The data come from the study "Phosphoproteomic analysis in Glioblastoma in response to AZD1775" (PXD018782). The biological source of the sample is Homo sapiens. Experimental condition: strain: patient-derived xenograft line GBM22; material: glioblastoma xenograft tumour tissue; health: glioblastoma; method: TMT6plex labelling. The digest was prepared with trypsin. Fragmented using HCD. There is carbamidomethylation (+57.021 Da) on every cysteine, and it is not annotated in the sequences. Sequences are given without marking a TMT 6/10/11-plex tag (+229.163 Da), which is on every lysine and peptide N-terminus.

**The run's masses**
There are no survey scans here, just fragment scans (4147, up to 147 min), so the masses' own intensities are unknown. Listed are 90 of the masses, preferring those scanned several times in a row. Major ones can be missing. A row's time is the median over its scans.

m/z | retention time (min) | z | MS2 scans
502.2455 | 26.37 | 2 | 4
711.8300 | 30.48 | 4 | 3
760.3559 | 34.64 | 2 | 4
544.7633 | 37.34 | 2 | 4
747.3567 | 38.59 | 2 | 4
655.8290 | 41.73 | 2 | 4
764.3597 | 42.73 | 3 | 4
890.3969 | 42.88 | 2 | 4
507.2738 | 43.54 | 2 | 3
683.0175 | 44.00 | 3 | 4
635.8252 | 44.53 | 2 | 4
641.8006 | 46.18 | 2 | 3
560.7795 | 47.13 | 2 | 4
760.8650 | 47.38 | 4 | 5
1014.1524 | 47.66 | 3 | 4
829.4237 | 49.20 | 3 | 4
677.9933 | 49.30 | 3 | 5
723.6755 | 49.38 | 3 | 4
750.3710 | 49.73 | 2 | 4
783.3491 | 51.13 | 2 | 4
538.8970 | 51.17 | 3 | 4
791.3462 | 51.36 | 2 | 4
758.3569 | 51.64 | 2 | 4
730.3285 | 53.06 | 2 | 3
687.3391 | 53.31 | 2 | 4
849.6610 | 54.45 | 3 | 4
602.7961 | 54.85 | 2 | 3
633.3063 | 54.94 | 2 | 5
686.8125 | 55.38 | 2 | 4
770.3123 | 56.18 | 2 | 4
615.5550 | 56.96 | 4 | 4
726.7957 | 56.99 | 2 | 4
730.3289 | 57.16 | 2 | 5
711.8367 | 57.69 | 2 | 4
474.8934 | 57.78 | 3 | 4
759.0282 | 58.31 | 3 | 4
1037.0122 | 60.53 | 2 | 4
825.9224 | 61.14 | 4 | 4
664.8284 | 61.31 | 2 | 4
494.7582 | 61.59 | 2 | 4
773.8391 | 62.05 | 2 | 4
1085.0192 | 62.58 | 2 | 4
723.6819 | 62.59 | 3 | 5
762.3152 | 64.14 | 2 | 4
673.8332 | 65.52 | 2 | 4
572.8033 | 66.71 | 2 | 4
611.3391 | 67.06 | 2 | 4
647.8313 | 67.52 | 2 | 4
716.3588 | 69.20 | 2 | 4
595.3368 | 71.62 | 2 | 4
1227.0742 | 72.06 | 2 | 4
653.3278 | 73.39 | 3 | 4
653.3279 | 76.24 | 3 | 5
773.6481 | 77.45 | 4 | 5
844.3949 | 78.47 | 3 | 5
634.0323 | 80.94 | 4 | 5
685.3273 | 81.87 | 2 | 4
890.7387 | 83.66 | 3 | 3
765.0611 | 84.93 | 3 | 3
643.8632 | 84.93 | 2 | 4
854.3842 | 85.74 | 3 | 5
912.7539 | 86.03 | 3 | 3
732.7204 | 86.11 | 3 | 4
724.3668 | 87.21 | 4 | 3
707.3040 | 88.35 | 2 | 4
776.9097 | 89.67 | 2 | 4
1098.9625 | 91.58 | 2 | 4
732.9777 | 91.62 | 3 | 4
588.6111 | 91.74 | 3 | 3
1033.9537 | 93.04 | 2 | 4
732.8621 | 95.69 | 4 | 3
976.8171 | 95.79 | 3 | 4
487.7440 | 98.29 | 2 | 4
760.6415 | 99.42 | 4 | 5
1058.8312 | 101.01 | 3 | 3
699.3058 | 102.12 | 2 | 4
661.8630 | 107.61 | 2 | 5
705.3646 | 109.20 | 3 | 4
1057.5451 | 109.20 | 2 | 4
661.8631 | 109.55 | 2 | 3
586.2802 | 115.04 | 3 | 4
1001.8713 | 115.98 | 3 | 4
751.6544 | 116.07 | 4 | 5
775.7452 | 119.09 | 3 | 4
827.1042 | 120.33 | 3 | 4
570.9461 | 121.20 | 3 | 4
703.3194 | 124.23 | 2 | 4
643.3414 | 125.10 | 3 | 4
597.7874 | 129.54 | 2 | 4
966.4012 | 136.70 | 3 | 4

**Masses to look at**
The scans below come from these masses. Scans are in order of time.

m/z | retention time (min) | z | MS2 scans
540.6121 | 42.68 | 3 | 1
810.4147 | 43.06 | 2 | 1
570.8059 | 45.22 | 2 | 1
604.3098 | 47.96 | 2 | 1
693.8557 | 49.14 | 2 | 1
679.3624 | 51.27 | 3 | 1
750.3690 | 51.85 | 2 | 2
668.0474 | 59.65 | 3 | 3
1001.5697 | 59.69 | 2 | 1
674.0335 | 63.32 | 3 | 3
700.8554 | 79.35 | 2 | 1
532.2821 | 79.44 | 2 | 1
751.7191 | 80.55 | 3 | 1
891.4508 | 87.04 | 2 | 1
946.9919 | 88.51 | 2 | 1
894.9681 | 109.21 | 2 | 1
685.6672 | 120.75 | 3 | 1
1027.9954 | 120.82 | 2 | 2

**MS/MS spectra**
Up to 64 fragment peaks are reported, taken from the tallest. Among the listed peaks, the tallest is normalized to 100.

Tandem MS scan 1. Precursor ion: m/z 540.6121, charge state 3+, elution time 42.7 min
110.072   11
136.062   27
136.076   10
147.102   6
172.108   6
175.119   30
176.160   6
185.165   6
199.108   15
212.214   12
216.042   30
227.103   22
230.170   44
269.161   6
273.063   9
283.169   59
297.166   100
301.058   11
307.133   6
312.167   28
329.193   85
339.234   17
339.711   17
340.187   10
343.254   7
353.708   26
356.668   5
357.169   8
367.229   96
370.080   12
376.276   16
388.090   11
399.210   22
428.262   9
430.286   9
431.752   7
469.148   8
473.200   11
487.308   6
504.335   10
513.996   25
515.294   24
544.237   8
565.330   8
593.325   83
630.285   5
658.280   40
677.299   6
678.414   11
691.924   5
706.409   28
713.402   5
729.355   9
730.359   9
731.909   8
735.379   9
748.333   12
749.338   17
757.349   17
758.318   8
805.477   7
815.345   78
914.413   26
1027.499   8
Proposed peptide: HPEIVGY[+79.9663]SVPGR, probability 99%
Marked peaks:
m/z 297.17: b3^2
m/z 367.23: b1
m/z 329.19: y3
m/z 593.33: b3
m/z 815.35: y7
m/z 230.17: intact tag
m/z 216.04: Y(ph) immonium
m/z 175.12: y1
m/z 706.41: b4
m/z 312.17: y3-17
m/z 914.41: y8
m/z 353.71: b4^2
m/z 515.29: y5
m/z 227.10: PE internal
m/z 339.23: a1
m/z 199.11: PE-28 internal
m/z 370.08: GY[+79.9663]S-18 internal
m/z 388.09: GY[+79.9663]S internal
m/z 110.07: H immonium
m/z 301.06: GY[+79.9663] internal
m/z 678.41: a4
m/z 340.19: PEI internal
m/z 136.08: Y immonium
m/z 273.06: GY[+79.9663]-28 internal
m/z 428.26: y4
m/z 565.33: a3
m/z 1027.50: y9
m/z 758.32: y6
m/z 431.75: b6^2
m/z 805.48: b5

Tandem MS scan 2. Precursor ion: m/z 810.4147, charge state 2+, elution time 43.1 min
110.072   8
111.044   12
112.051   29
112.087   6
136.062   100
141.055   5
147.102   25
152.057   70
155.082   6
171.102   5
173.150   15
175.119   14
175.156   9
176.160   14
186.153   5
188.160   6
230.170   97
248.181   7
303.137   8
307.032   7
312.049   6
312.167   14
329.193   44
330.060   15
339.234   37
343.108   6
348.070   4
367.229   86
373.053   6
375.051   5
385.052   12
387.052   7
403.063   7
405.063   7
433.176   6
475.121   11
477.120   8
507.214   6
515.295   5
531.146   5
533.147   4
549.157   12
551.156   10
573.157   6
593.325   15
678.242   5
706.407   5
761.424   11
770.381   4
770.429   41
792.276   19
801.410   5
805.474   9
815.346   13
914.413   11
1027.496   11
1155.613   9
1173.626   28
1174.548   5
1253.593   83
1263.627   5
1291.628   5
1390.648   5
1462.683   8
Same neutral mass as scan 1, in a different charge state and at about the same time. Shared peaks include that scan's b4, b5, y1, y3, y5, y7, y8 and y9.
Proposed peptide: HPEIVGY[+79.9663]SVPGR, probability 99%
Marked peaks:
m/z 230.17: intact tag
m/z 367.23: b1
m/z 1253.59: y11
m/z 329.19: y3
m/z 339.23: a1
m/z 593.33: b3
m/z 175.12: y1
m/z 312.17: y3-17
m/z 815.35: y7
m/z 761.42: prec-98^2
m/z 1027.50: y9
m/z 914.41: y8
m/z 805.47: b5
m/z 110.07: H immonium
m/z 112.09: R-17 immonium
m/z 515.30: y5
m/z 706.41: b4
m/z 801.41: prec-18^2
m/z 1291.63: b9
m/z 1263.63: a9
m/z 1174.55: b8-18

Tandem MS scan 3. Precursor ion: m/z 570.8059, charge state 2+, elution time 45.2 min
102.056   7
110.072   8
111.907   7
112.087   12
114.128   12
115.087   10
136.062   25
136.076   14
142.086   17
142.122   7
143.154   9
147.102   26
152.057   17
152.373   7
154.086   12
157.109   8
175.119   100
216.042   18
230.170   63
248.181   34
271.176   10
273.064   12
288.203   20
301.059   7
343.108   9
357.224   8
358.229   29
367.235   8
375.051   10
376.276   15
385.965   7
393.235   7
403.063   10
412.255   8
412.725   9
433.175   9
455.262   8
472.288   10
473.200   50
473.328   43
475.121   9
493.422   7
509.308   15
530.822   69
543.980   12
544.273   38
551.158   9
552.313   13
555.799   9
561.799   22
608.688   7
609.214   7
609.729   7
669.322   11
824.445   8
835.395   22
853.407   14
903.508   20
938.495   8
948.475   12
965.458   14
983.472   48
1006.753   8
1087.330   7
Proposed peptide: Y[+79.9663]VPPSLR, probability 90%
Marked peaks:
m/z 175.12: y1
m/z 230.17: intact tag
m/z 473.20: b1
m/z 544.27: a2
m/z 561.80: prec-18^2
m/z 835.40: b5-18
m/z 288.20: y2
m/z 216.04: Y(ph) immonium
m/z 136.08: Y immonium
m/z 853.41: b5
m/z 552.31: y5-17
m/z 112.09: R-17 immonium
m/z 948.48: b6-18
m/z 669.32: b3
m/z 271.18: y2-17
m/z 472.29: y4
m/z 157.11: y1-18
m/z 357.22: y3-18
m/z 455.26: y4-17

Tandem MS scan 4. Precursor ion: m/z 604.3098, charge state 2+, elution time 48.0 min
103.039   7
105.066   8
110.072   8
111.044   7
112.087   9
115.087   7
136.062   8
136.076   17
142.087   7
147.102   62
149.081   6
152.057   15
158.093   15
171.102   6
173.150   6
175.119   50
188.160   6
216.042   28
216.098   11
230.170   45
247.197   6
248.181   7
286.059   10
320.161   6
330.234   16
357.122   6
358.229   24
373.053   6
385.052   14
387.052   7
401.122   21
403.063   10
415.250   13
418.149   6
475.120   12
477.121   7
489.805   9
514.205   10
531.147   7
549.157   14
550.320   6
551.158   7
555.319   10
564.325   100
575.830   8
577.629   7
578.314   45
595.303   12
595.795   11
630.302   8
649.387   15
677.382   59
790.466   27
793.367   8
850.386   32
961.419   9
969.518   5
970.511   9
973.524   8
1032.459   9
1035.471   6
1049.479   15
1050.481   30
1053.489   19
Proposed peptide: QGYVIY[+79.9663]R, probability 99%
Marked peaks:
m/z 677.38: b4
m/z 175.12: y1
m/z 578.31: b3
m/z 230.17: intact tag
m/z 850.39: y6
m/z 216.04: Y(ph) immonium
m/z 790.47: b5
m/z 358.23: b1
m/z 401.12: y2-17
m/z 136.08: Y immonium
m/z 330.23: a1
m/z 649.39: a4
m/z 158.09: y1-17
m/z 415.25: b2
m/z 595.30: prec-18^2
m/z 595.80: prec-17^2
m/z 514.21: y3-17
m/z 555.32: prec-98^2
m/z 112.09: R-17 immonium
m/z 793.37: y5
m/z 630.30: y4
m/z 320.16: GYV internal
m/z 418.15: y2
m/z 550.32: a3

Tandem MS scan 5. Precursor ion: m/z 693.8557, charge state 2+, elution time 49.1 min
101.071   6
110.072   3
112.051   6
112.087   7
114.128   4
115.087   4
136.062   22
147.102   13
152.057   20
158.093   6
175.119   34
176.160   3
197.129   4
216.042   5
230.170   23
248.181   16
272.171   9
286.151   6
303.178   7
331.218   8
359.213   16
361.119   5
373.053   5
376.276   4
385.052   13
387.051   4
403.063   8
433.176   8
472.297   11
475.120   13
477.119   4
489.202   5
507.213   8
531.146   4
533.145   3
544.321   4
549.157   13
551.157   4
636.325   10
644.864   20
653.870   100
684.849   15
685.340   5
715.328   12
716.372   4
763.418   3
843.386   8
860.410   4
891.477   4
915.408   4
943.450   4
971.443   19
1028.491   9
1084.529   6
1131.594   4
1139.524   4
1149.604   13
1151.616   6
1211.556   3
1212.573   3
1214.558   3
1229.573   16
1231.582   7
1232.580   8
Proposed peptide: ELY[+79.9663]QQLQR, probability 99%
Marked peaks:
m/z 175.12: y1
m/z 230.17: intact tag
m/z 644.86: prec-98^2
m/z 971.44: b5
m/z 359.21: b1
m/z 684.85: prec-18^2
m/z 715.33: b3
m/z 472.30: b2
m/z 1028.49: y7
m/z 843.39: b4
m/z 331.22: a1
m/z 112.09: R-17 immonium
m/z 303.18: y2
m/z 1084.53: b6
m/z 286.15: y2-17
m/z 158.09: y1-17
m/z 101.07: Q immonium
m/z 685.34: prec-17^2
m/z 216.04: Y(ph) immonium
m/z 943.45: a5
m/z 915.41: y6
m/z 544.32: y4

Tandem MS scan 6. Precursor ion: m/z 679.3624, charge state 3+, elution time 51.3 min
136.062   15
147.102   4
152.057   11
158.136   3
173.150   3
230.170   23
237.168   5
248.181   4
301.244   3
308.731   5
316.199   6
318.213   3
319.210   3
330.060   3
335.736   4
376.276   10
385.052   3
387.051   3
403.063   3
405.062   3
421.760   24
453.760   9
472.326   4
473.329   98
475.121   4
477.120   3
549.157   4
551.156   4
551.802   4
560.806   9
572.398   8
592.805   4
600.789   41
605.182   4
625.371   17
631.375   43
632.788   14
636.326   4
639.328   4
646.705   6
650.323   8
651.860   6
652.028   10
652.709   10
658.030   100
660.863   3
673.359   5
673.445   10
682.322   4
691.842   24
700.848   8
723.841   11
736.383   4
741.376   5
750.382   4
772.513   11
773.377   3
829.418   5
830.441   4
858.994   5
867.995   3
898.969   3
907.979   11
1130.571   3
Proposed peptide: M[+15.9949]KGDY[+79.9663]DVTVPK, probability 99%
Marked peaks:
m/z 658.03: prec-64^3
m/z 473.33: y2
m/z 230.17: intact tag
m/z 632.79: b6^2
m/z 723.84: b8-18^2
m/z 772.51: y5
m/z 376.28: y1
m/z 673.45: y4
m/z 453.76: b4^2
m/z 572.40: y3
m/z 646.71: prec-98^3
m/z 673.36: prec-18^3
m/z 237.17: y2^2
m/z 682.32: b7^2
m/z 830.44: y10^2
m/z 1130.57: y7
m/z 773.38: b9-18^2

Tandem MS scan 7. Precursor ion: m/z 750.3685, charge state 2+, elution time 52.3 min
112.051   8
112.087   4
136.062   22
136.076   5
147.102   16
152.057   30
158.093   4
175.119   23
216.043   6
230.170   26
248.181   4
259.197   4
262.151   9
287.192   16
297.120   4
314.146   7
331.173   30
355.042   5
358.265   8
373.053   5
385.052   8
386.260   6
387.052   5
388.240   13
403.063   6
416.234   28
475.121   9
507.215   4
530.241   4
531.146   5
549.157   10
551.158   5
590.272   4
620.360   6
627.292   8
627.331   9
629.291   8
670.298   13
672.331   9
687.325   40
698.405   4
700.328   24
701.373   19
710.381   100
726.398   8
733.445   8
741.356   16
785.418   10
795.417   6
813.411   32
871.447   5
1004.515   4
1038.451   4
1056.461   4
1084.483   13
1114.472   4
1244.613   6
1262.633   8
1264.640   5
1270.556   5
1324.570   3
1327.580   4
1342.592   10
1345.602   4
Proposed peptide: GVY[+79.9663]AIPPSACR, probability 99%
Marked peaks:
m/z 687.33: y6
m/z 813.41: b5
m/z 230.17: intact tag
m/z 700.33: b4
m/z 175.12: y1
m/z 701.37: prec-98^2
m/z 741.36: prec-18^2
m/z 287.19: b1
m/z 670.30: y6-17
m/z 785.42: a5
m/z 672.33: a4
m/z 358.27: a2
m/z 629.29: b3
m/z 386.26: b2
m/z 216.04: Y(ph) immonium
m/z 136.08: Y immonium
m/z 871.45: y8
m/z 590.27: y5
m/z 259.20: a1
m/z 158.09: y1-17
m/z 112.09: R-17 immonium
m/z 1114.47: y9

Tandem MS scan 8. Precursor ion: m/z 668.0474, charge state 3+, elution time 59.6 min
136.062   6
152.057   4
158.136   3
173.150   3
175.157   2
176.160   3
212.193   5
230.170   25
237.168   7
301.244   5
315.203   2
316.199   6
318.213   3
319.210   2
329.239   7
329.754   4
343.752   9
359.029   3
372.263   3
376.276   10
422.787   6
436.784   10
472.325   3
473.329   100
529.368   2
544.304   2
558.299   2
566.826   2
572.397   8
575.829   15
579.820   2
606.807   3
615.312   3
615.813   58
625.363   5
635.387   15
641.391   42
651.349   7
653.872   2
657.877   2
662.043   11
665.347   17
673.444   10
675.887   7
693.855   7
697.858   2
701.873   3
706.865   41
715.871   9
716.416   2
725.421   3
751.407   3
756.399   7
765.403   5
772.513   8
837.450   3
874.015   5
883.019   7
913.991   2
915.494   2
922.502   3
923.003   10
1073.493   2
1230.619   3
Proposed peptide: VKGEY[+79.9663]DVTVPK, probability 99%
Marked peaks:
m/z 473.33: y2
m/z 615.81: b6^2
m/z 706.87: b8-18^2
m/z 230.17: intact tag
m/z 665.35: b7^2
m/z 635.39: prec-98^3
m/z 662.04: prec-18^3
m/z 376.28: y1
m/z 436.78: b4^2
m/z 673.44: y4
m/z 715.87: b8^2
m/z 343.75: b2^2
m/z 572.40: y3
m/z 772.51: y5
m/z 756.40: b9-18^2
m/z 329.24: b1
m/z 237.17: y2^2
m/z 765.40: b9^2
m/z 301.24: a1
m/z 606.81: b6-18^2
m/z 837.45: y10^2
m/z 1230.62: b6
m/z 372.26: b3^2
m/z 558.30: b5^2

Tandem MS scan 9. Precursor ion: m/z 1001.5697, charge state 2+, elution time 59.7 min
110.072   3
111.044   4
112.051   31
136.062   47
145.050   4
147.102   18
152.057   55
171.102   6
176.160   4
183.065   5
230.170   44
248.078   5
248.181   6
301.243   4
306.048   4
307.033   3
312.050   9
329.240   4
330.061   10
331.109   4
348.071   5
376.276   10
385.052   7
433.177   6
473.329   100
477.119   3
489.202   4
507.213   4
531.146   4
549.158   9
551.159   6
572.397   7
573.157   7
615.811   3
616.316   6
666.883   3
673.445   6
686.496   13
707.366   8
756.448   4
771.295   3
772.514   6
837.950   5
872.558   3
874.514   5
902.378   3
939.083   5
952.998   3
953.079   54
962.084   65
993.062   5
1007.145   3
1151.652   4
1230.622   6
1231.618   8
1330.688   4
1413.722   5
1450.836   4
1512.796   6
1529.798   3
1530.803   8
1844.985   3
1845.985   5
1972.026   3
The same neutral mass as scan 8, at another charge and at about the same time. Shared peaks include that scan's b1, b6, b6^2, y1, y2, y3, y4 and y5.
Proposed peptide: VKGEY[+79.9663]DVTVPK, probability 99%
Marked peaks:
m/z 473.33: y2
m/z 230.17: intact tag
m/z 686.50: b2
m/z 376.28: y1
m/z 1231.62: b6+i
m/z 572.40: y3
m/z 673.45: y4
m/z 772.51: y5
m/z 1230.62: b6
m/z 993.06: prec-17^2
m/z 1413.72: b8-17
m/z 329.24: b1
m/z 301.24: a1
m/z 1529.80: b9
m/z 615.81: b6^2
m/z 872.56: b4

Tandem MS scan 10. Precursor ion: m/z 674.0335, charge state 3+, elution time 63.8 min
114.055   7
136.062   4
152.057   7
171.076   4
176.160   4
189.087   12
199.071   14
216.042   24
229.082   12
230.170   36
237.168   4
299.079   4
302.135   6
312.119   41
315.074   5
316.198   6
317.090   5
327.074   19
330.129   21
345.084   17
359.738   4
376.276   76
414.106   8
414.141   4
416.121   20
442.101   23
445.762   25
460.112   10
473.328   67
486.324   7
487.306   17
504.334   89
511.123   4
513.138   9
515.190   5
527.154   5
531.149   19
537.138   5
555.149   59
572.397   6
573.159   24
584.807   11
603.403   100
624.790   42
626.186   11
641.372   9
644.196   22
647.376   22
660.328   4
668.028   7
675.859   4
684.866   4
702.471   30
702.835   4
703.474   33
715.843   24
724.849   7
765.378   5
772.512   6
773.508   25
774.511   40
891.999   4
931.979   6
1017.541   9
Against scan 6, the neutral mass is about 15.99 Da lighter. Recurring here: scan 6's y1, y2, y2^2, y3 and y5. Moved by the same mass, divided by the ion's charge: that scan's b4^2 to 445.76, b6^2 to 624.79.
Proposed peptide: MKGDY[+79.9663]DVTVPK, probability 99%
Marked peaks:
m/z 376.28: y1
m/z 473.33: y2
m/z 624.79: b6^2
m/z 230.17: intact tag
m/z 445.76: b4^2
m/z 715.84: b8-18^2
m/z 573.16: DY[+79.9663]DV internal
m/z 216.04: Y(ph) immonium
m/z 641.37: prec-98^3
m/z 668.03: prec-18^3
m/z 724.85: b8^2
m/z 772.51: y5
m/z 572.40: y3
m/z 765.38: b9-18^2
m/z 237.17: y2^2
m/z 359.74: b2^2

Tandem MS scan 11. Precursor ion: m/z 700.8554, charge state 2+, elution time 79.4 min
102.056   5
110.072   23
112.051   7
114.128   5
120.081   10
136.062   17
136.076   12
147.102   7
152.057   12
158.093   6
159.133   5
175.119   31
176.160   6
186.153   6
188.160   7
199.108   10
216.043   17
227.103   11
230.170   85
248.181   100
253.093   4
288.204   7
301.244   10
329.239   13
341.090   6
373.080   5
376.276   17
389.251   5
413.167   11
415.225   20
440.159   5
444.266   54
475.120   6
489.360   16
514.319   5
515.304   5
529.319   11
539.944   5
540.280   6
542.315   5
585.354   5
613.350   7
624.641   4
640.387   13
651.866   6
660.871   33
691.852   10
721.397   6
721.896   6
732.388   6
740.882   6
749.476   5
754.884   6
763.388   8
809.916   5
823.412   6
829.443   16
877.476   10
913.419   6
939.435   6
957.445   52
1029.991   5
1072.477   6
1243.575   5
Proposed peptide: VDPVY[+79.9663]ETLR, probability 99%
Marked peaks:
m/z 230.17: intact tag
m/z 444.27: b2
m/z 957.45: y7
m/z 175.12: y1
m/z 216.04: Y(ph) immonium
m/z 329.24: b1
m/z 640.39: b4
m/z 136.08: Y immonium
m/z 691.85: prec-18^2
m/z 301.24: a1
m/z 288.20: y2
m/z 158.09: y1-17
m/z 651.87: prec-98^2
m/z 1072.48: y8
m/z 939.44: y7-18
m/z 440.16: PVY[+79.9663] internal
m/z 389.25: y3
m/z 102.06: E immonium

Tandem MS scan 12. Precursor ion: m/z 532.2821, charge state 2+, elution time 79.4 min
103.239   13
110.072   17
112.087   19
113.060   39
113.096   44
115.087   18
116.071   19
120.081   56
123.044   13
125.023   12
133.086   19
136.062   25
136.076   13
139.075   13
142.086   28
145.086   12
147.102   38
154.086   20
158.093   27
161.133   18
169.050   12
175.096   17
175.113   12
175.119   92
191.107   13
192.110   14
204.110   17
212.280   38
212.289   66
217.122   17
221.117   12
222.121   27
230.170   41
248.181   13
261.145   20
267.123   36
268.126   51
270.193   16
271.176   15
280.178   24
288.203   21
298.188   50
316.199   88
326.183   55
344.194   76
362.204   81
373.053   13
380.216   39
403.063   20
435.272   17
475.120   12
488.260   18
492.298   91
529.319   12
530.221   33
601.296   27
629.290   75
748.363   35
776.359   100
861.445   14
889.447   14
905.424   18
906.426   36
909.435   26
Proposed peptide: not identified

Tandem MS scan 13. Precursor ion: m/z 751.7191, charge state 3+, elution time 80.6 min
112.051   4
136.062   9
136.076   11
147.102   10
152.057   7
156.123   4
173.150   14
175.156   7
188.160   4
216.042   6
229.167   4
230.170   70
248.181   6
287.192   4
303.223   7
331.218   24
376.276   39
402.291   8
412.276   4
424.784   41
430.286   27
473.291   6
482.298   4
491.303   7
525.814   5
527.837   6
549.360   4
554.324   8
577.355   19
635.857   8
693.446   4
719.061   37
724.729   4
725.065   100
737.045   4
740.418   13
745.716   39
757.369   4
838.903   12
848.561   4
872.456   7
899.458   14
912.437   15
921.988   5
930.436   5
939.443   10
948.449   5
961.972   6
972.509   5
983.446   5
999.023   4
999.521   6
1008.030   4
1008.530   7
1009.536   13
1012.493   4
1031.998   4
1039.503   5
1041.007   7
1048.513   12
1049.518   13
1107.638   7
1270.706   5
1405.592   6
Proposed peptide: TVFYY[+79.9663]YGSDKDK, probability 99%
Marked peaks:
m/z 230.17: intact tag
m/z 424.78: y3^2
m/z 376.28: y1
m/z 745.72: prec-18^3
m/z 719.06: prec-98^3
m/z 430.29: b2
m/z 331.22: b1
m/z 577.36: b3
m/z 912.44: y10^2
m/z 740.42: b4
m/z 838.90: y9^2
m/z 136.08: Y immonium
m/z 939.44: b11^2
m/z 402.29: a2
m/z 635.86: y7^2
m/z 554.32: y6^2
m/z 1107.64: y6
m/z 303.22: a1
m/z 491.30: y2
m/z 216.04: Y(ph) immonium
m/z 473.29: y2-18
m/z 1405.59: b9
m/z 961.97: y11^2
m/z 525.81: y5^2
m/z 983.45: b5
m/z 930.44: b11-18^2
m/z 1270.71: y7
m/z 482.30: y4^2
m/z 549.36: a3
m/z 757.37: y8^2
m/z 412.28: b2-18
m/z 848.56: y3

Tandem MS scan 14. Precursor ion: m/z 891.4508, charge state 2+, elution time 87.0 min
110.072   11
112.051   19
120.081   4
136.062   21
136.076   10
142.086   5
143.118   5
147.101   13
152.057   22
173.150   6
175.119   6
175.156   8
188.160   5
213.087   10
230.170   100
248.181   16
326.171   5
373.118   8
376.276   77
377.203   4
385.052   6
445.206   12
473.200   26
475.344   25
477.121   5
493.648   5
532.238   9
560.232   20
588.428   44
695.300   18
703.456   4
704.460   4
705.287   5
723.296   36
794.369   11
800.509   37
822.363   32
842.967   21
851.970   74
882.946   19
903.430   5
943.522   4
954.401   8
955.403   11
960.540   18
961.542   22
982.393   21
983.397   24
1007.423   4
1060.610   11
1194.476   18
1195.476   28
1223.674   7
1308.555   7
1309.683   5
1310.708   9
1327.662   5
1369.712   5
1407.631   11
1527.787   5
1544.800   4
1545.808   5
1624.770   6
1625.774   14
Proposed peptide: Y[+79.9663]SYVCPDLVK, probability 99%
Marked peaks:
m/z 230.17: intact tag
m/z 376.28: y1
m/z 588.43: y3
m/z 800.51: y5
m/z 723.30: b3
m/z 822.36: b4
m/z 473.20: b1
m/z 475.34: y2
m/z 983.40: b5+i
m/z 982.39: b5
m/z 560.23: b2
m/z 882.95: prec-17^2
m/z 695.30: a3
m/z 960.54: y6
m/z 1194.48: b7
m/z 445.21: a1
m/z 794.37: a4
m/z 213.09: PD internal
m/z 136.08: Y immonium
m/z 532.24: a2
m/z 954.40: a5
m/z 373.12: CPD internal
m/z 326.17: PDL internal
m/z 705.29: b3-18
m/z 703.46: y4

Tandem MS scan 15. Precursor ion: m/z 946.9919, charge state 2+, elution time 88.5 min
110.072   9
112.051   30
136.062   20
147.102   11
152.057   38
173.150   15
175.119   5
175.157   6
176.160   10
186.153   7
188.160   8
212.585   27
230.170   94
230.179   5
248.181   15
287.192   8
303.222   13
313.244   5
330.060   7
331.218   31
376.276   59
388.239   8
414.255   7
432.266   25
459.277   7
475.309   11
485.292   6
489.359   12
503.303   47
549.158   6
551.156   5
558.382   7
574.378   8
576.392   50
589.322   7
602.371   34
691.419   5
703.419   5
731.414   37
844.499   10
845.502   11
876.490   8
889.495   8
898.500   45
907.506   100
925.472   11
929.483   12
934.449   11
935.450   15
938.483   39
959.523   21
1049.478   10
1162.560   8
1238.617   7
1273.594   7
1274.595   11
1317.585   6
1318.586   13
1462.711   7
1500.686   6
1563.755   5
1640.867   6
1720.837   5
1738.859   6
Proposed peptide: TTAVEIDY[+79.9663]DSLK, probability 99%
Marked peaks:
m/z 230.17: intact tag
m/z 376.28: y1
m/z 576.39: y3
m/z 503.30: b3
m/z 938.48: prec-17^2
m/z 731.41: b5
m/z 602.37: b4
m/z 331.22: b1
m/z 432.27: b2
m/z 959.52: b7
m/z 303.22: a1
m/z 489.36: y2
m/z 934.45: y5
m/z 475.31: a3
m/z 1049.48: y6
m/z 844.50: b6
m/z 1162.56: y7
m/z 574.38: a4
m/z 414.26: b2-18
m/z 558.38: y3-18
m/z 1273.59: y8-18
m/z 1317.59: b9
m/z 485.29: b3-18
m/z 691.42: y4
m/z 703.42: a5

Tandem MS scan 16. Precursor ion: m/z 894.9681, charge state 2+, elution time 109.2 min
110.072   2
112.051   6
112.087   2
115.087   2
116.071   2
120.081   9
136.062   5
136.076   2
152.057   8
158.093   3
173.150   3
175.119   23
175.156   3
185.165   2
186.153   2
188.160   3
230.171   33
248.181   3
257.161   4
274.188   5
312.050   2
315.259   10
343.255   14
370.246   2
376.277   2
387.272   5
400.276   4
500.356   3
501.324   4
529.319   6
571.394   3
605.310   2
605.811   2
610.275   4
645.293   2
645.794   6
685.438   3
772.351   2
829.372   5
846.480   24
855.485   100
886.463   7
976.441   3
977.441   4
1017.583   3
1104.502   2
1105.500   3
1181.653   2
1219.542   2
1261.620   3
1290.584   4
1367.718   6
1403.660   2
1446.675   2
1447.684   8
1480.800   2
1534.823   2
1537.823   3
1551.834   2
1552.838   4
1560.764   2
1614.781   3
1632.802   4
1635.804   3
Proposed peptide: LGEY[+79.9663]GFQNALIVR, probability 99%
Marked peaks:
m/z 230.17: intact tag
m/z 175.12: y1
m/z 343.26: b1
m/z 315.26: a1
m/z 120.08: F immonium
m/z 529.32: b3
m/z 829.37: b5
m/z 274.19: y2
m/z 387.27: y3
m/z 400.28: b2
m/z 257.16: y2-17
m/z 501.32: a3
m/z 158.09: y1-17
m/z 571.39: y5
m/z 500.36: y4
m/z 976.44: b6
m/z 685.44: y6
m/z 1017.58: y9
m/z 1104.50: b7
m/z 1446.68: y12
m/z 370.25: y3-17
m/z 112.09: R-17 immonium
m/z 136.08: Y immonium
m/z 772.35: b4

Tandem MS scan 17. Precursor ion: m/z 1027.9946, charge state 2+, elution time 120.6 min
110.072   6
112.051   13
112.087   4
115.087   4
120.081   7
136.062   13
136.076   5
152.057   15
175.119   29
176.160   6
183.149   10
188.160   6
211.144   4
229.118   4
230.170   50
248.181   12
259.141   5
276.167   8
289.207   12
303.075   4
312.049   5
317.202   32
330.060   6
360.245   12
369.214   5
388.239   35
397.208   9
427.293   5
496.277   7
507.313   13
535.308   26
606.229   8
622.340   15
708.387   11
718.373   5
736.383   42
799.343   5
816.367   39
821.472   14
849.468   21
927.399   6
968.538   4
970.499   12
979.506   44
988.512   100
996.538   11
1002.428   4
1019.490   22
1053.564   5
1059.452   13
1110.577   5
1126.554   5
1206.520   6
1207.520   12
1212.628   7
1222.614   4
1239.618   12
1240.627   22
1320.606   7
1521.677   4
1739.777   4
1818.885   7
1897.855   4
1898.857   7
Proposed peptide: SAFSNLFGGEPLSY[+79.9663]TR, probability 99%
Marked peaks:
m/z 230.17: intact tag
m/z 979.51: b7-17
m/z 736.38: b5
m/z 816.37: y6
m/z 388.24: b2
m/z 317.20: b1
m/z 175.12: y1
m/z 535.31: b3
m/z 1019.49: prec-17^2
m/z 849.47: b6
m/z 622.34: b4
m/z 821.47: a6
m/z 1059.45: y9
m/z 507.31: a3
m/z 1239.62: b10
m/z 289.21: a1
m/z 360.25: a2
m/z 996.54: b7
m/z 708.39: a5
m/z 183.15: PL-28 internal
m/z 397.21: GEPL internal
m/z 606.23: y4
m/z 276.17: y2
m/z 120.08: F immonium
m/z 927.40: y7-18
m/z 1206.52: y10
m/z 718.37: b5-18
m/z 1053.56: b8
m/z 259.14: y2-17
m/z 1110.58: b9
m/z 799.34: y6-17
m/z 136.08: Y immonium
m/z 1002.43: y8
m/z 112.09: R-17 immonium
m/z 211.14: PL internal
m/z 968.54: a7

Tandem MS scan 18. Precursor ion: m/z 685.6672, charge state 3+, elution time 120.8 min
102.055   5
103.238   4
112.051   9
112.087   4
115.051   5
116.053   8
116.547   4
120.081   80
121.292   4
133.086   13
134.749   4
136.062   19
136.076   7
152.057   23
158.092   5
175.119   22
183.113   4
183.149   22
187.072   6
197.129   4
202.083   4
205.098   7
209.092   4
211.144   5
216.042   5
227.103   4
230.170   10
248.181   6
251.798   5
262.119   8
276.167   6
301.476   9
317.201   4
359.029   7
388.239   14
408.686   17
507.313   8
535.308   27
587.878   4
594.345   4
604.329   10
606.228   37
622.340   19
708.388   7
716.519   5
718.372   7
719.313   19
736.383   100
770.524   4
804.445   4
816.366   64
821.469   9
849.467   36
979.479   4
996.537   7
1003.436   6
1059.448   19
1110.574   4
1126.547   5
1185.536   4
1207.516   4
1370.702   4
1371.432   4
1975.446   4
The same neutral mass as scan 17, at another charge and at about the same time. The peaks in common include that scan's b6, b7, b9, y1, y2, y4, y6 and y9.
Proposed peptide: SAFSNLFGGEPLSY[+79.9663]TR, probability 99%
Marked peaks:
m/z 736.38: b5
m/z 120.08: F immonium
m/z 816.37: y6
m/z 606.23: y4
m/z 849.47: b6
m/z 535.31: b3
m/z 183.15: PL-28 internal
m/z 175.12: y1
m/z 622.34: b4
m/z 1059.45: y9
m/z 719.31: y5
m/z 408.69: y6^2
m/z 388.24: b2
m/z 604.33: b4-18
m/z 230.17: intact tag
m/z 821.47: a6
m/z 262.12: FGG internal
m/z 507.31: a3
m/z 708.39: a5
m/z 205.10: FG internal
m/z 718.37: b5-18
m/z 996.54: b7
m/z 136.08: Y immonium
m/z 276.17: y2
m/z 187.07: GE internal
m/z 102.06: E immonium
m/z 158.09: y1-17
m/z 115.05: GG internal
m/z 216.04: Y(ph) immonium
m/z 211.14: PL internal
m/z 227.10: EP internal
m/z 1110.57: b9
m/z 594.35: a4
m/z 112.09: R-17 immonium
m/z 317.20: b1
m/z 202.08: SN internal
m/z 209.09: EP-18 internal

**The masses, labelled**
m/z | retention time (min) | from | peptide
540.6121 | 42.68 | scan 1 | HPEIVGY[+79.9663]SVPGR
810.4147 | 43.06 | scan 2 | HPEIVGY[+79.9663]SVPGR
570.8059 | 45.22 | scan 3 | Y[+79.9663]VPPSLR
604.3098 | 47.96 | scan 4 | QGYVIY[+79.9663]R
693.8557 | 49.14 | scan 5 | ELY[+79.9663]QQLQR
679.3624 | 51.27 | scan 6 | M[+15.9949]KGDY[+79.9663]DVTVPK
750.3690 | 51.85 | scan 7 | GVY[+79.9663]AIPPSACR
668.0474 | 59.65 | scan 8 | VKGEY[+79.9663]DVTVPK
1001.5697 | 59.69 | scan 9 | VKGEY[+79.9663]DVTVPK
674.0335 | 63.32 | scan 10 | MKGDY[+79.9663]DVTVPK
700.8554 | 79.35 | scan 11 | VDPVY[+79.9663]ETLR
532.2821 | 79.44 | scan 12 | unknown
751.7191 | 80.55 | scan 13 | TVFYY[+79.9663]YGSDKDK
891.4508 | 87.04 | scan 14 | Y[+79.9663]SYVCPDLVK
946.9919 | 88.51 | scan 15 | TTAVEIDY[+79.9663]DSLK
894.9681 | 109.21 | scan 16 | LGEY[+79.9663]GFQNALIVR
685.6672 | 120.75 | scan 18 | SAFSNLFGGEPLSY[+79.9663]TR
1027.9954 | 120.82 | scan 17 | SAFSNLFGGEPLSY[+79.9663]TR